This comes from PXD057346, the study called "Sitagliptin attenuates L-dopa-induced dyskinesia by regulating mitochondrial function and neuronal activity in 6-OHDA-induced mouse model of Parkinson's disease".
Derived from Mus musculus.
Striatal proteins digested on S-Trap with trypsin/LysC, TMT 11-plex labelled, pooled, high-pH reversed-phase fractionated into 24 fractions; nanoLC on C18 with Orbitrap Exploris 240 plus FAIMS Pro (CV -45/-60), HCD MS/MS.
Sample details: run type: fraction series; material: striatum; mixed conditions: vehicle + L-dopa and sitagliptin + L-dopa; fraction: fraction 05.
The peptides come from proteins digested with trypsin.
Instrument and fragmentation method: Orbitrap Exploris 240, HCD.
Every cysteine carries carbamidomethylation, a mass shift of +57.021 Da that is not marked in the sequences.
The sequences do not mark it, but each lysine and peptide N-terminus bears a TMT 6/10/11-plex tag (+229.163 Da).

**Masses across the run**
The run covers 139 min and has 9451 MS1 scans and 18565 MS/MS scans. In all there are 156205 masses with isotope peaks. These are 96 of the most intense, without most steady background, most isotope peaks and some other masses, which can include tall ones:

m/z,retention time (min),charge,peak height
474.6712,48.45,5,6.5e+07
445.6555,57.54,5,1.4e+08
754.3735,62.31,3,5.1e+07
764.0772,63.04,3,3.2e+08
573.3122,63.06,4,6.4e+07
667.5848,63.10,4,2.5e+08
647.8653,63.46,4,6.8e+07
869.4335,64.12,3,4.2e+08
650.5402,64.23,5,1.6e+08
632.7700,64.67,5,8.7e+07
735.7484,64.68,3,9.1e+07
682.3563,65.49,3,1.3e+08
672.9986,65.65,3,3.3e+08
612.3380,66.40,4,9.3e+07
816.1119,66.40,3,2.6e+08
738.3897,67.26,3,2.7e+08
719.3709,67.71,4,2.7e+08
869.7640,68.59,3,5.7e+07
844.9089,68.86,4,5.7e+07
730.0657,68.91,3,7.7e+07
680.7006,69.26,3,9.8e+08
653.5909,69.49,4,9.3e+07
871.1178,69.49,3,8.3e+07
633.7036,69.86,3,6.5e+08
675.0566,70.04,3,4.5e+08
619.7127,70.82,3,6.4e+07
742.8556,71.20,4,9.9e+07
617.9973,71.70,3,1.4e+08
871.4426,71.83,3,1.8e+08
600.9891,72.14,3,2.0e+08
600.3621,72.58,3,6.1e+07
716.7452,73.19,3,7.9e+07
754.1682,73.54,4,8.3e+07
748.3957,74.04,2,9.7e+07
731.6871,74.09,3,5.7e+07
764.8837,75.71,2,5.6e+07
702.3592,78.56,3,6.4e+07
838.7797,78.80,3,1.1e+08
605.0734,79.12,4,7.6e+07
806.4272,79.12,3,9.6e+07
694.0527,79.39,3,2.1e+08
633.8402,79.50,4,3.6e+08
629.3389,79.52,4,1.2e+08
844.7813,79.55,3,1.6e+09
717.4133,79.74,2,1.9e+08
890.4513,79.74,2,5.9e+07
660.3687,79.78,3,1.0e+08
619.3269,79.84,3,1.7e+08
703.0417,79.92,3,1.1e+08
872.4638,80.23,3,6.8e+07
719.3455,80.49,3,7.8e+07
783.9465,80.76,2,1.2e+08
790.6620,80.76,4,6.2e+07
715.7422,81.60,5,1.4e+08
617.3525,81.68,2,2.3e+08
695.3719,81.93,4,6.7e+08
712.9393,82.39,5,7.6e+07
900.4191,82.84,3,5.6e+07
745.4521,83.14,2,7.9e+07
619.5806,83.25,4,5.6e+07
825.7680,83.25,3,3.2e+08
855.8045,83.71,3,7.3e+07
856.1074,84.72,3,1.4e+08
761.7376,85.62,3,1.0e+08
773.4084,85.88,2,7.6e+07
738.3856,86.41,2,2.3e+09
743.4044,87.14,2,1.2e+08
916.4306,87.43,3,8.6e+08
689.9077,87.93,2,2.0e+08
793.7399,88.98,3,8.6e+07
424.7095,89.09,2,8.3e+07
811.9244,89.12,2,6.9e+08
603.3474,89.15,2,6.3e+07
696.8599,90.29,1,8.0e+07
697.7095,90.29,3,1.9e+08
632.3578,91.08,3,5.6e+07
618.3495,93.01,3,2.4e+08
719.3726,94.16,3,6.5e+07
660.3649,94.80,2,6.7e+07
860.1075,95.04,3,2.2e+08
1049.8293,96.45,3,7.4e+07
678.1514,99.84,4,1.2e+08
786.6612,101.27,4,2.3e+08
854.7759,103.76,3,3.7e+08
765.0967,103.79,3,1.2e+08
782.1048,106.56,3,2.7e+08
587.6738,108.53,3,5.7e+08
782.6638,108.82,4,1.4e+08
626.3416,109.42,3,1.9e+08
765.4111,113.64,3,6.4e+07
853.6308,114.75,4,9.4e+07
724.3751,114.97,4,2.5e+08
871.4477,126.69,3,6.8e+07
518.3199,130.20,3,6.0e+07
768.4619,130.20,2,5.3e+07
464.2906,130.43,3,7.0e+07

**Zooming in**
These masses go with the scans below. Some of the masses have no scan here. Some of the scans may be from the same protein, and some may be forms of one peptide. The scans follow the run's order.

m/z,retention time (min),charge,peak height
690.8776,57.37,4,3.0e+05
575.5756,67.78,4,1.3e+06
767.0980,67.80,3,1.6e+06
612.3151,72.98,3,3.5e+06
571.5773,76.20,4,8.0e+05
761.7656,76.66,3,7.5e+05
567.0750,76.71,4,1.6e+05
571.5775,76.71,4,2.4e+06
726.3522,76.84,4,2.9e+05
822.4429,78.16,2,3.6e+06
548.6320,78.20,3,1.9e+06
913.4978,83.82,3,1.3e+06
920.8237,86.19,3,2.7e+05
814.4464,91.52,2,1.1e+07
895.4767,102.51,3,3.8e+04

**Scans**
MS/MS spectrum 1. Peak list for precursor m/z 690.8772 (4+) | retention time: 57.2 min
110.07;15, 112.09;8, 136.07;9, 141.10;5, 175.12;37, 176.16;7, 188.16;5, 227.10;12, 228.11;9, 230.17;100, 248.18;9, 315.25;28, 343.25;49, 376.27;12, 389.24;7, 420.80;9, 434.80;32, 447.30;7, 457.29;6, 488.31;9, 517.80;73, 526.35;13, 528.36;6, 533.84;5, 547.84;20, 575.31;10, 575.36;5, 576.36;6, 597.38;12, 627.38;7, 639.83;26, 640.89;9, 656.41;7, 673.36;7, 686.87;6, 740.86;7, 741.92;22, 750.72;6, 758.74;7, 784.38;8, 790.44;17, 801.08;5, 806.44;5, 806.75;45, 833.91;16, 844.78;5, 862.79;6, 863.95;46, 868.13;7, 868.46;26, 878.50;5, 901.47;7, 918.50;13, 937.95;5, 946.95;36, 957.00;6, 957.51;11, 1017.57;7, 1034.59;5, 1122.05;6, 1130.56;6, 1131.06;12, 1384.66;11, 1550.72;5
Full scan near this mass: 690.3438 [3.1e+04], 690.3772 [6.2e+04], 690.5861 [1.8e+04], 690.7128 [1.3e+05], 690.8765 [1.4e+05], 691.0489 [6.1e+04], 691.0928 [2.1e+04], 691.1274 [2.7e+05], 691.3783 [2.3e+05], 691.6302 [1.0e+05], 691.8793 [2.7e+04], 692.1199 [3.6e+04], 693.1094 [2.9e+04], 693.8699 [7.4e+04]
Match: LPAKPEVSSDEDVQYRVITR
Estimated confidence: 99%
Source protein: Trifunctional enzyme subunit alpha, mitochondrial (Hadha, Q8BMS1)
Fragment ions:
mz,ion
230.17,cleaved tag
517.80,y8^2
343.25,b1
863.95,b12^2
806.75,y19^3
175.12,y1
946.95,y16^2
434.80,b4^2
315.25,a1
639.83,y10^2
741.92,b10^2
547.84,b6^2
790.44,y6-NH3
833.91,y14^2
918.50,y7-NH3
526.35,int. PAK
597.38,b7^2
227.10,int. PE
575.31,y9^2
640.89,b8^2
488.31,y4
136.07,imm. Y
784.38,y13^2
112.09,imm. R-NH3
1017.57,y8-NH3
627.38,y5-NH3
740.86,y12^2
389.24,y3
862.79,b19^3
750.72,y17^3
1550.72,y13-NH3
937.95,y16-H2O^2
806.44,b11^2
1034.59,y8

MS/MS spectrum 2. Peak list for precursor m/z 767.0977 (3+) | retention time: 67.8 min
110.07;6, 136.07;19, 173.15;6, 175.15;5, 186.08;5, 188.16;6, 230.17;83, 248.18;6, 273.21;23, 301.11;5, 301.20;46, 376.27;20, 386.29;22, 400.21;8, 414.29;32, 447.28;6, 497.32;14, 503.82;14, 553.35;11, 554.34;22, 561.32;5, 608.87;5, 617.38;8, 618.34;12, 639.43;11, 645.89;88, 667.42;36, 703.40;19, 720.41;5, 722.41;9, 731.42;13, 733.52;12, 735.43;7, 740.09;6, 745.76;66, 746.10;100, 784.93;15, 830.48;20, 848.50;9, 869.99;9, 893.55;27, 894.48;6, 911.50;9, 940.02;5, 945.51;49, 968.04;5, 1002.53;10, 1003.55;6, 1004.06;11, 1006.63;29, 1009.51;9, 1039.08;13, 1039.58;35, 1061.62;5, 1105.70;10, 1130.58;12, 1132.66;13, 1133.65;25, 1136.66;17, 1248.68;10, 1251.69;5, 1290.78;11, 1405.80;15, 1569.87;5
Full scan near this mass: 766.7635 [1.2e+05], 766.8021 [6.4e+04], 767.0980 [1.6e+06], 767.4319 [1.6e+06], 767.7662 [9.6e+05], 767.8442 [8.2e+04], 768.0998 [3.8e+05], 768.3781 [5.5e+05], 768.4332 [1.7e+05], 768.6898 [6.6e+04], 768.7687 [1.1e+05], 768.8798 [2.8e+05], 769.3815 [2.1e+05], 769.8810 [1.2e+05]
Match: ALM(ox)GLYN(deam)GQVLCKK
Estimated confidence: 99%
Source protein: Trifunctional enzyme subunit alpha, mitochondrial (Hadha, Q8BMS1)
Fragment ions:
mz,ion
746.10,precursor-CH4SO^3 iso1
645.89,y7^2
230.17,cleaved tag
745.76,precursor-CH4SO^3
945.51,b7-CH4SO
301.20,b1
667.42,b5-CH4SO
414.29,b2
1006.63,y4
893.55,y3
273.21,a1
554.34,b4-CH4SO
386.29,a2
830.48,b6-CH4SO
376.27,y1
703.40,y8^2
136.07,imm. Y
784.93,y9^2
1405.80,y8
503.82,y4^2
497.32,b3-CH4SO
731.42,b5
618.34,b4
733.52,y2
1130.58,b9-CH4SO
553.35,y5^2
1290.78,y7
1105.70,y5
1002.53,b8-CH4SO
1009.51,b7
869.99,y11^2
617.38,y6^2
447.28,y3^2
894.48,b6
186.08,int. GQ
561.32,b3
608.87,y6-NH3^2
301.11,int. N(deam)GQ

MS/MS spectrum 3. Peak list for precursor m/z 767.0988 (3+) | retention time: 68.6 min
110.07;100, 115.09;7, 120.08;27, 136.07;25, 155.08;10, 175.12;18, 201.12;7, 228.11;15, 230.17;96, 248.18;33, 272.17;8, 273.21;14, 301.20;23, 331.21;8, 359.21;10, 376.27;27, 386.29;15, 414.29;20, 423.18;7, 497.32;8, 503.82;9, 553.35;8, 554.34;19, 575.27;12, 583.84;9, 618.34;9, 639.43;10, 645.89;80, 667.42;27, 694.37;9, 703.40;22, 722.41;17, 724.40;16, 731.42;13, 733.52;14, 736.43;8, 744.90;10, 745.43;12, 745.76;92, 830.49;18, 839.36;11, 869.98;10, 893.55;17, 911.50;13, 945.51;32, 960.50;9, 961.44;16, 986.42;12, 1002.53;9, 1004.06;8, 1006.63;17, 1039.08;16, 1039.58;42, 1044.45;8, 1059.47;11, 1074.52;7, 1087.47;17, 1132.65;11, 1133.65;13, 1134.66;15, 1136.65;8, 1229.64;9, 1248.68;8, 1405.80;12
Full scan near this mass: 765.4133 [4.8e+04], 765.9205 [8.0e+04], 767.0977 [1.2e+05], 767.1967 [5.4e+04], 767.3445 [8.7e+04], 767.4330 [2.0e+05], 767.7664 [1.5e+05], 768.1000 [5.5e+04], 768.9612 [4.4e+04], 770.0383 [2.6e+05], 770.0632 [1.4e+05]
The same precursor as scan 2. The peaks in common include scan 2's y3, y4, y4^2, y5^2, y7^2, y8, y8^2 and y11^2.
Match: ALM(ox)GLYN(deam)GQVLCKK
Estimated confidence: 90%
Source protein: Trifunctional enzyme subunit alpha, mitochondrial (Hadha, Q8BMS1)
Fragment ions:
mz,ion
230.17,cleaved tag
745.76,precursor-CH4SO^3
645.89,y7^2
945.51,b7-CH4SO
667.42,b5-CH4SO
376.27,y1
136.07,imm. Y
301.20,b1
703.40,y8^2
414.29,b2
554.34,b4-CH4SO
830.49,b6-CH4SO
893.55,y3
1006.63,y4
386.29,a2
273.21,a1
733.52,y2
731.42,b5
1405.80,y8
869.98,y11^2
1002.53,b8-CH4SO
618.34,b4
503.82,y4^2
553.35,y5^2
497.32,b3-CH4SO

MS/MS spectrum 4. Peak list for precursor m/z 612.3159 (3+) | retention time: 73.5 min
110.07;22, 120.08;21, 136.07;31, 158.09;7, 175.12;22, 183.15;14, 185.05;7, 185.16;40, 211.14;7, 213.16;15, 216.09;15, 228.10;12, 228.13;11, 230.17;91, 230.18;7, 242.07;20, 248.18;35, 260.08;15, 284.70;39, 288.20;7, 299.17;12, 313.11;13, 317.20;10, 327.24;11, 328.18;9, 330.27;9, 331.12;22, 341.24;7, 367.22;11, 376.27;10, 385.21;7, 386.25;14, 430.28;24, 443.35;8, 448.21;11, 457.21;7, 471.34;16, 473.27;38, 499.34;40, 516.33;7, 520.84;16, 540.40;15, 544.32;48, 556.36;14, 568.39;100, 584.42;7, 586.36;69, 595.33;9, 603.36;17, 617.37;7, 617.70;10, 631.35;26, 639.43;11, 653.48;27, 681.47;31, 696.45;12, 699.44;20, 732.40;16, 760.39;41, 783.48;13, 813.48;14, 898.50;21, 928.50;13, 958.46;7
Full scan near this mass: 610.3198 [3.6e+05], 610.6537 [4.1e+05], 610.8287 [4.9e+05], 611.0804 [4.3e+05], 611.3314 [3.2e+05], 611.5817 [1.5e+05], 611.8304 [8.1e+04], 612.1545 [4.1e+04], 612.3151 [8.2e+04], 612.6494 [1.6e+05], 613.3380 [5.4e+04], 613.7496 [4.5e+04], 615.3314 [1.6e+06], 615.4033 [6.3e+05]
Match: SLNSEM(ox)DNILANLR
Estimated confidence: 99%
Source protein: Trifunctional enzyme subunit alpha, mitochondrial (Hadha, Q8BMS1)
Fragment ions:
mz,ion
230.17,cleaved tag
586.36,y5
544.32,b3
760.39,b5
473.27,y4
631.35,b4
430.28,b2
331.12,int. NSE
175.12,y1
699.44,y6
603.36,a4
732.40,a5
813.48,y7
928.50,y8
313.11,int. NSE-H2O
299.17,int. LAN
317.20,b1
288.20,y2
158.09,y1-NH3
958.46,b7-CH4SO
385.21,y3-NH3
516.33,a3

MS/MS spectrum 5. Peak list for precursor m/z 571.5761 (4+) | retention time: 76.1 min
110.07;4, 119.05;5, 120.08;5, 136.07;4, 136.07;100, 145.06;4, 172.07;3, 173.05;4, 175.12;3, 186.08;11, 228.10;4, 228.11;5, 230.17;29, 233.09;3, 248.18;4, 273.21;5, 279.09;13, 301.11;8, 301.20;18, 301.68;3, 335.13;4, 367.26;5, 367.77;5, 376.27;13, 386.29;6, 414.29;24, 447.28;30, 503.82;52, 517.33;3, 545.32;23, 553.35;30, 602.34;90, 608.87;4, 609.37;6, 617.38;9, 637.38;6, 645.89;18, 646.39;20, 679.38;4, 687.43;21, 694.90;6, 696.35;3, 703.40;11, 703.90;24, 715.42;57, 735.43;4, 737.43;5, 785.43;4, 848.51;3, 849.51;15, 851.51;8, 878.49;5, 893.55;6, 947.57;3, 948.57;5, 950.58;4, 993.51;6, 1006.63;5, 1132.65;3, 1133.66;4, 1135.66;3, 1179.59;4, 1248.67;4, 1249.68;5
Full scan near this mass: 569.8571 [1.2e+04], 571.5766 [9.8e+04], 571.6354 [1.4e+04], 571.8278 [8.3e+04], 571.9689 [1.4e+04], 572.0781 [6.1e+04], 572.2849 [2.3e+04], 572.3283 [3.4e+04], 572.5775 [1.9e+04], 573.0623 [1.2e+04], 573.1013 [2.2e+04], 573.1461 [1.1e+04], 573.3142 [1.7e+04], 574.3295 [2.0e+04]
Compared with scan 2, the neutral mass is about 16.00 Da lighter. The peaks in common include scan 2's y3, y3^2, y4, y4^2, y5^2, y6^2, y7^2 and y8^2. Moved by the same mass: scan 2's b3 to 545.32, b4 to 602.34, b5 to 715.42, b6 to 878.49, b7 to 993.51.
Match: ALMGLYN(deam)GQVLCKK
Estimated confidence: 90%
Source protein: Trifunctional enzyme subunit alpha, mitochondrial (Hadha, Q8BMS1)
Fragment ions:
mz,ion
136.07,imm. Y
602.34,b4
715.42,b5
503.82,y4^2
553.35,y5^2
447.28,y3^2
230.17,cleaved tag
414.29,b2
545.32,b3
687.43,a5
646.39,y7^2 iso1
645.89,y7^2
301.20,b1
279.09,int. YN(deam)
376.27,y1
186.08,int. GQ
703.40,y8^2
617.38,y6^2
301.11,int. N(deam)GQ
637.38,y7-NH3^2
993.51,b7
386.29,a2
694.90,y8-NH3^2
893.55,y3
1006.63,y4
878.49,b6
273.21,a1
367.26,y2^2
173.05,int. N(deam)G
608.87,y6-NH3^2
145.06,int. N(deam)G-CO
517.33,a3

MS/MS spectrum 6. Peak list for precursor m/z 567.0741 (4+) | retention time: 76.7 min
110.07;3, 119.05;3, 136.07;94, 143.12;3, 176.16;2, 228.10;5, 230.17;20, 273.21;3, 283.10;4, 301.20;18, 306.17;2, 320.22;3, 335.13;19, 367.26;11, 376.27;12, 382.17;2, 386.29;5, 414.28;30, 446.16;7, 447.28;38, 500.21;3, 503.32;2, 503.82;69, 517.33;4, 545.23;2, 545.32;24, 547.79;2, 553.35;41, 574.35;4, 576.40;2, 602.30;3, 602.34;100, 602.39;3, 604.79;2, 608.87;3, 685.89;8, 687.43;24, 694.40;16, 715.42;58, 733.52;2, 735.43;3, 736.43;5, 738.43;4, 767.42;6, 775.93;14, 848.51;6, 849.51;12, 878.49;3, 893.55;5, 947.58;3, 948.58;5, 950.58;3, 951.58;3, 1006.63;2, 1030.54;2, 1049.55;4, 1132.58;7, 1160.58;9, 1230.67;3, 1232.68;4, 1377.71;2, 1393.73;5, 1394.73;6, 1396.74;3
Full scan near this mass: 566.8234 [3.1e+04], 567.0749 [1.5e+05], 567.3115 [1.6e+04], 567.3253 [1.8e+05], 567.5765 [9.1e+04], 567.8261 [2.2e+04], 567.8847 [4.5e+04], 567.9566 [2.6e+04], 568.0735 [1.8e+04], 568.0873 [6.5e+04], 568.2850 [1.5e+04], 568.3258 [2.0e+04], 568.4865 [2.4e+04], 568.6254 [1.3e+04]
Relative to scan 5, this peptide measures about 18.01 Da lighter. The peaks in common include scan 5's b6, y1, y2^2, y3, y3^2, y4, y4^2 and y5^2. Moved by the same mass, divided by the ion's charge: that scan's y8^2 to 694.40.
Match: ALMGLYNGQ(-nh3)VLCKK
Estimated confidence: 85%
Alternatives: other - 15%
Source protein: Trifunctional enzyme subunit alpha, mitochondrial (Hadha, Q8BMS1)
Fragment ions:
mz,ion
602.34,b4
136.07,imm. Y
503.82,y4^2
715.42,b5
553.35,y5^2
447.28,y3^2
414.28,b2
687.43,a5
545.32,b3
230.17,cleaved tag
335.13,int. YNG
301.20,b1
694.40,y8^2
775.93,y9^2
376.27,y1
367.26,y2^2
1160.58,b9
685.89,y8-NH3^2
1132.58,a9
446.16,int. YNGQ(-nh3)
767.42,y9-NH3^2
386.29,a2
893.55,y3
574.35,a4
517.33,a3
283.10,int. NGQ(-nh3)
1049.55,b8
878.49,b6
273.21,a1
608.87,y6^2
733.52,y2
1006.63,y4
382.17,int. NGQ(-nh3)V

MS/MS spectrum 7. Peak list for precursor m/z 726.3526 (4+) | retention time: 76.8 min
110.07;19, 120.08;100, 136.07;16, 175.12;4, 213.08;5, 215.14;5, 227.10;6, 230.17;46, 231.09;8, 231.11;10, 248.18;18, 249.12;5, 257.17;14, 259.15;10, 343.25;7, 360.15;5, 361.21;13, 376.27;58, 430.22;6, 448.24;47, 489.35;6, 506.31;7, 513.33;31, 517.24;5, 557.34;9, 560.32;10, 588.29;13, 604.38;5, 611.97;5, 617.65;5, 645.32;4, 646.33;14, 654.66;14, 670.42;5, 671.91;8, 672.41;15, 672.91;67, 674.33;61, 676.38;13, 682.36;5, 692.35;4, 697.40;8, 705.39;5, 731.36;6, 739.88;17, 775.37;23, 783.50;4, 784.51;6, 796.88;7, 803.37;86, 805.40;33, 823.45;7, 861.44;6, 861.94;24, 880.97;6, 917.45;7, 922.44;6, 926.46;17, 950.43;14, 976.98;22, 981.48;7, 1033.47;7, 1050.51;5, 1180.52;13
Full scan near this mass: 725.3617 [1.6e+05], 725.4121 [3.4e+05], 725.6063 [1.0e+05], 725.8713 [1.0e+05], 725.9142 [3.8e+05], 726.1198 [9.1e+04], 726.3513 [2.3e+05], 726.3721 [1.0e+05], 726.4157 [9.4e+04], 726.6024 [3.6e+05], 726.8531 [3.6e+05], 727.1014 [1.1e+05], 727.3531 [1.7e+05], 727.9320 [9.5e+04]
Match: MSPEEFTEIMNQREQFYHK
Estimated confidence: 99%
Source protein: Hydroxymethylglutaryl-CoA synthase, mitochondrial (Hmgcs2, P54869)
Fragment ions:
mz,ion
120.08,imm. F
803.37,b5
674.33,b4
376.27,y1
448.24,b2
230.17,cleaved tag
805.40,y10^2
513.33,y2
861.94,y11^2
775.37,a5
976.98,y13^2
110.07,imm. H
739.88,y9^2
926.46,y12^2
136.07,imm. Y
257.17,y2^2
646.33,a4
950.43,b6
1180.52,b8
361.21,b1
676.38,y3
231.11,int. FT-H2O
231.09,int. TE
823.45,y4
917.45,y12-H2O^2
796.88,y10-NH3^2
1033.47,b7-H2O
227.10,int. PE
731.36,y9-NH3^2
922.44,a6
430.22,b2-H2O
1050.51,y14^2
249.12,int. FT
213.08,int. TE-H2O

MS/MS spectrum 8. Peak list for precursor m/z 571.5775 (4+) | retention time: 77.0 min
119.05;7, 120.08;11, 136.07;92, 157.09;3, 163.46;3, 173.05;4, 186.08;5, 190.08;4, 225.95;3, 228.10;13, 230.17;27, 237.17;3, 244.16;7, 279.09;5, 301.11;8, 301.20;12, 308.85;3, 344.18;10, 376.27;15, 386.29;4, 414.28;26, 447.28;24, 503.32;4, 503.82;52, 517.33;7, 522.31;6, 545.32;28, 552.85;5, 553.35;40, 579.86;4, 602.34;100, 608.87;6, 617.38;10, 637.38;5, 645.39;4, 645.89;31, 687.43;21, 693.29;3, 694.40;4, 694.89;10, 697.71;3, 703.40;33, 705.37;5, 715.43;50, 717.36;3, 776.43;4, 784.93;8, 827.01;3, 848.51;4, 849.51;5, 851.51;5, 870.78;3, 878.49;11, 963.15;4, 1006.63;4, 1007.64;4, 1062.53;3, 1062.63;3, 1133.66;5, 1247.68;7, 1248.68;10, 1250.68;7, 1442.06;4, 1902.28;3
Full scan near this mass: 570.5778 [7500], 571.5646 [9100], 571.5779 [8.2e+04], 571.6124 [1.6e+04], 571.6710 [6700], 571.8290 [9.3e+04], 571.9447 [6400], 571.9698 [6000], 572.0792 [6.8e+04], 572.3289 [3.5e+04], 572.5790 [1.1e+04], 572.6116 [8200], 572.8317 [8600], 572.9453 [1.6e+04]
Same precursor as scan 5. The peaks in common include that scan's y1, y3^2, y4, y4^2, y5^2, y6^2, y7^2 and y8^2.
Match: ALMGLYN(deam)GQVLCKK
Estimated confidence: 90%
Source protein: Trifunctional enzyme subunit alpha, mitochondrial (Hadha, Q8BMS1)
Fragment ions:
mz,ion
602.34,b4
136.07,imm. Y
503.82,y4^2
715.43,b5
553.35,y5^2
703.40,y8^2
645.89,y7^2
545.32,b3
230.17,cleaved tag
414.28,b2
447.28,y3^2
687.43,a5
376.27,y1
301.20,b1
878.49,b6
617.38,y6^2
694.89,y8-NH3^2
301.11,int. N(deam)GQ
784.93,y9^2
517.33,a3
608.87,y6-NH3^2
186.08,int. GQ
279.09,int. YN(deam)
637.38,y7-NH3^2
1007.64,y4 iso1
386.29,a2
1006.63,y4
173.05,int. N(deam)G

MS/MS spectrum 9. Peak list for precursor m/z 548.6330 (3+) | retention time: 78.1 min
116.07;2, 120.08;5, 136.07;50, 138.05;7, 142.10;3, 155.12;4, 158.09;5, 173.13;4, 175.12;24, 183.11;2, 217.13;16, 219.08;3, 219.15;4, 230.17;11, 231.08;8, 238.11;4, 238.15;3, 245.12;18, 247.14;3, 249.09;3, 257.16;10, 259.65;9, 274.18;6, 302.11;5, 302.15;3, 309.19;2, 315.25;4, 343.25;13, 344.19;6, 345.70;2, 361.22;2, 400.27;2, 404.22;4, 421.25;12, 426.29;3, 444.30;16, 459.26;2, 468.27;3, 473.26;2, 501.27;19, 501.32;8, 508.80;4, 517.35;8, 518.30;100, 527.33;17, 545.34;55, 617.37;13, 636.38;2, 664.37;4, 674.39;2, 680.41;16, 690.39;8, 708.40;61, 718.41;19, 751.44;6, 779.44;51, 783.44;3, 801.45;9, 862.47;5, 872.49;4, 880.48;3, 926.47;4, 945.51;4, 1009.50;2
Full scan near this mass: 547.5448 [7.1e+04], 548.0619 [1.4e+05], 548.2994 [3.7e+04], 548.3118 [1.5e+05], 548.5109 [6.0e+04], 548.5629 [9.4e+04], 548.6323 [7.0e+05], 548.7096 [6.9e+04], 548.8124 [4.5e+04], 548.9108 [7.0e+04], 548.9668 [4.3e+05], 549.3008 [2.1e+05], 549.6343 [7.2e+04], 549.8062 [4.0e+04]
Match: LTTYAM(ox)TVPFVR
Estimated confidence: 99%
Source protein: Trifunctional enzyme subunit alpha, mitochondrial (Hadha, Q8BMS1)
Fragment ions:
mz,ion
518.30,y4
708.40,b4
545.34,b3
779.44,b5
136.07,imm. Y
175.12,y1
718.41,y6
501.27,y4-NH3
245.12,int. PF
527.33,b3-H2O
680.41,a4
444.30,b2
217.13,int. PF-CO
617.37,y5
343.25,b1
421.25,y3
230.17,cleaved tag
257.16,y2-NH3
259.65,y4^2
801.45,y7-CH4SO
690.39,b4-H2O
231.08,int. M(ox)T-H2O
517.35,a3
344.19,int. VPF
751.44,a5
274.18,y2
158.09,y1-NH3
862.47,b6-CH4SO
120.08,imm. F
315.25,a1
219.15,int. FV-CO
404.22,y3-NH3
926.47,b6
872.49,y8-CH4SO
219.08,int. AM(ox)
249.09,int. M(ox)T
426.29,b2-H2O
247.14,int. FV
1009.50,b7-H2O
309.19,y5^2

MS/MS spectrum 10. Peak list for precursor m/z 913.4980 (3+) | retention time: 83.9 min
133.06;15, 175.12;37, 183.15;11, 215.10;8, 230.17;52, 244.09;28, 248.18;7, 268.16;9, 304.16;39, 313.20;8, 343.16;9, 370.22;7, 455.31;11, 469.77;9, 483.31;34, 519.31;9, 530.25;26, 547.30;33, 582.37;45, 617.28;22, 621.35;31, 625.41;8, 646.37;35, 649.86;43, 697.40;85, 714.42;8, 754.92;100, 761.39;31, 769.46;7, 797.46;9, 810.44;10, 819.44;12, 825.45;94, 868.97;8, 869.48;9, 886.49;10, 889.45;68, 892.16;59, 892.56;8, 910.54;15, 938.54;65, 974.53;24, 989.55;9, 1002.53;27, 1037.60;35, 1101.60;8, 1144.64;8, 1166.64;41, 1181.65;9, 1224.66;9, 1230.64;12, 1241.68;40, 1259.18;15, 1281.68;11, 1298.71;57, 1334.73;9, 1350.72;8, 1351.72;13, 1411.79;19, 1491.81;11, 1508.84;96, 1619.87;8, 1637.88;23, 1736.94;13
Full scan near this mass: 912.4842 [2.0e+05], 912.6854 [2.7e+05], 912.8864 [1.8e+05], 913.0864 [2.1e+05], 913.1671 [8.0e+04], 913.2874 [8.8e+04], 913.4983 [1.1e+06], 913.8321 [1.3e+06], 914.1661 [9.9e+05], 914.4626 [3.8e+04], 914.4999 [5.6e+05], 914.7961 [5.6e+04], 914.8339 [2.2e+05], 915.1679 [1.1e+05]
Match: M(ox)GLVDQLVEPLGPGIKSPEER
Estimated confidence: 99%
Source protein: Trifunctional enzyme subunit alpha, mitochondrial (Hadha, Q8BMS1)
Fragment ions:
mz,ion
754.92,y12^2
1508.84,y12
825.45,b6-CH4SO
697.40,y11-H2O^2
889.45,b6
938.54,b7-CH4SO
892.16,precursor-CH4SO^3
1298.71,y10
230.17,cleaved tag
582.37,b4-CH4SO
649.86,y10^2
1166.64,b9-CH4SO
1241.68,y9
304.16,y2
175.12,y1
1037.60,b8-CH4SO
646.37,b4
483.31,b3-CH4SO
547.30,b3
621.35,y9^2
761.39,b5
244.09,int. DQ
1002.53,b7
530.25,y4
974.53,y6
1637.88,y13
617.28,y5
1411.79,y11
1736.94,y14
1230.64,b9
819.44,y13^2
1491.81,y12-NH3
1281.68,y10-NH3
810.44,y13-H2O^2
869.48,y14^2 iso1
1181.65,y20^2
343.16,int. VDQ
989.55,y16^2
268.16,int. PLG
1224.66,y9-NH3
519.31,a3
1619.87,y13-H2O
1144.64,y8
1101.60,b8
215.10,int. VD
868.97,y14^2
625.41,int. PGIK
370.22,b2-CH4SO

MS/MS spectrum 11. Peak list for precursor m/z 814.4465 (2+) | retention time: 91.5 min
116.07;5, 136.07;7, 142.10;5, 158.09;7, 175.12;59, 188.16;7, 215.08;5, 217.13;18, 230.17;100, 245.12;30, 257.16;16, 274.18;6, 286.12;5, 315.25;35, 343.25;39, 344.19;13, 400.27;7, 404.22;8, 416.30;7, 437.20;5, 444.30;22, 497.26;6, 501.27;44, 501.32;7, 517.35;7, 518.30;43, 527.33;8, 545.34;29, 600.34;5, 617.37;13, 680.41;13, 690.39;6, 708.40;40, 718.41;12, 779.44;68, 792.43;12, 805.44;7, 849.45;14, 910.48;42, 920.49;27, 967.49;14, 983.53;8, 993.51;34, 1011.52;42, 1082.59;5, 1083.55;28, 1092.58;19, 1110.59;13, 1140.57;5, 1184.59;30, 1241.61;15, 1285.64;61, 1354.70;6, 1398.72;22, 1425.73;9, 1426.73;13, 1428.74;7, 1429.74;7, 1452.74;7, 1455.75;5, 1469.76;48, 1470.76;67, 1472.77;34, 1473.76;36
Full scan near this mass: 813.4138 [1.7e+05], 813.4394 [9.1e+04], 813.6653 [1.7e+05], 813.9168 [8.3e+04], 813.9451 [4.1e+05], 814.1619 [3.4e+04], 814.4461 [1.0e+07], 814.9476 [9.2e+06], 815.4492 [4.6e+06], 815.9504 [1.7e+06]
Compared with scan 9, the neutral mass is about 16.00 Da lighter. Recurring here: that scan's b3, b4, b5, y1, y2, y4, y5 and y6. Shifted by that mass: that scan's b6 to 910.48.
Match: LTTYAMTVPFVR
Estimated confidence: 99%
Source protein: Trifunctional enzyme subunit alpha, mitochondrial (Hadha, Q8BMS1)
Fragment ions:
mz,ion
230.17,cleaved tag
779.44,b5
1285.64,y11
175.12,y1
501.27,y4-NH3
518.30,y4
910.48,b6
1011.52,b7
708.40,b4
343.25,b1
315.25,a1
993.51,b7-H2O
1184.59,y10
245.12,int. PF
545.34,b3
1083.55,y9
920.49,y8
444.30,b2
1092.58,b8-H2O
217.13,int. PF-CO
257.16,y2-NH3
849.45,y7
617.37,y5
344.19,int. VPF
680.41,a4
1110.59,b8
718.41,y6
527.33,b3-H2O
404.22,y3-NH3
983.53,a7
517.35,a3
136.07,imm. Y
158.09,y1-NH3
805.44,precursor-H2O^2
416.30,a2
690.39,b4-H2O
274.18,y2
1354.70,b10
437.20,int. TTYA
600.34,y5-NH3
1082.59,a8

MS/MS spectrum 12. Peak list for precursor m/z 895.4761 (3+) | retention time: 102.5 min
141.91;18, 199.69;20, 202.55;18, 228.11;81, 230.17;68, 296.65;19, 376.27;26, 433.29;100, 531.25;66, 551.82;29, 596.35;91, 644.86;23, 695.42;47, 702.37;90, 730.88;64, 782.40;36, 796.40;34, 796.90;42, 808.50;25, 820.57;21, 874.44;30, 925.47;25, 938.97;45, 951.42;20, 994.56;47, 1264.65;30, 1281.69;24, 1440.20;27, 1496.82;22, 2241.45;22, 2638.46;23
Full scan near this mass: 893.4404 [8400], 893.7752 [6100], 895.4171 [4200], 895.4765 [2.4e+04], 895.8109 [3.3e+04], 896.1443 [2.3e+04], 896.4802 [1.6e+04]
Match: DADTKIWN(deam)GMVGELVYGK
Estimated confidence: 99%
Source protein: Glutamate receptor 2 (Gria2, P23819) (or a close relative)
Fragment ions:
mz,ion
433.29,y2
596.35,y3
702.37,b8^2
230.17,cleaved tag
531.25,b3
730.88,b9^2
994.56,y7
695.42,y4
938.97,b13^2
796.90,b10^2 iso1
796.40,b10^2
874.44,b12^2
1264.65,y10-NH3
551.82,b6^2
376.27,y1
808.50,y5
1281.69,y10
644.86,b7^2

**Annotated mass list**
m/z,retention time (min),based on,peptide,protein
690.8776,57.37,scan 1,LPAKPEVSSDEDVQYRVITR,Hadha
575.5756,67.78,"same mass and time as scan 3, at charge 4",ALM(ox)GLYN(deam)GQVLCKK,Hadha
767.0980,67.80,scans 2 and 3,ALM(ox)GLYN(deam)GQVLCKK,Hadha
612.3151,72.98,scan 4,SLNSEM(ox)DNILANLR,Hadha
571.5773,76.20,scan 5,ALMGLYN(deam)GQVLCKK,Hadha
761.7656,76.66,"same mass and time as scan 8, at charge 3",ALMGLYN(deam)GQVLCKK,Hadha
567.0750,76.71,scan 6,ALMGLYNGQ(-nh3)VLCKK,Hadha
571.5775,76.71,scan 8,ALMGLYN(deam)GQVLCKK,Hadha
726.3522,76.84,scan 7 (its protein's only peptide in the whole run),MSPEEFTEIMNQREQFYHK,Hmgcs2 (rests on one peptide)
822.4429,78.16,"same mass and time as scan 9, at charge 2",LTTYAM(ox)TVPFVR,Hadha
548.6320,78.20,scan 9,LTTYAM(ox)TVPFVR,Hadha
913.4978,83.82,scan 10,M(ox)GLVDQLVEPLGPGIKSPEER,Hadha
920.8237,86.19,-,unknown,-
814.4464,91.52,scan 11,LTTYAMTVPFVR,Hadha
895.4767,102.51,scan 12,DADTKIWN(deam)GMVGELVYGK,Gria2 (or a close relative)

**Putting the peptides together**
- Scans 1, 2, 3, 4, 5, 6, 8, 9, 10 and 11: 5 peptides of Trifunctional enzyme subunit alpha, mitochondrial (Hadha, Q8BMS1). These scans cover residues 215-235, 268-279, 338-351 and 647-680 of its 763 residues.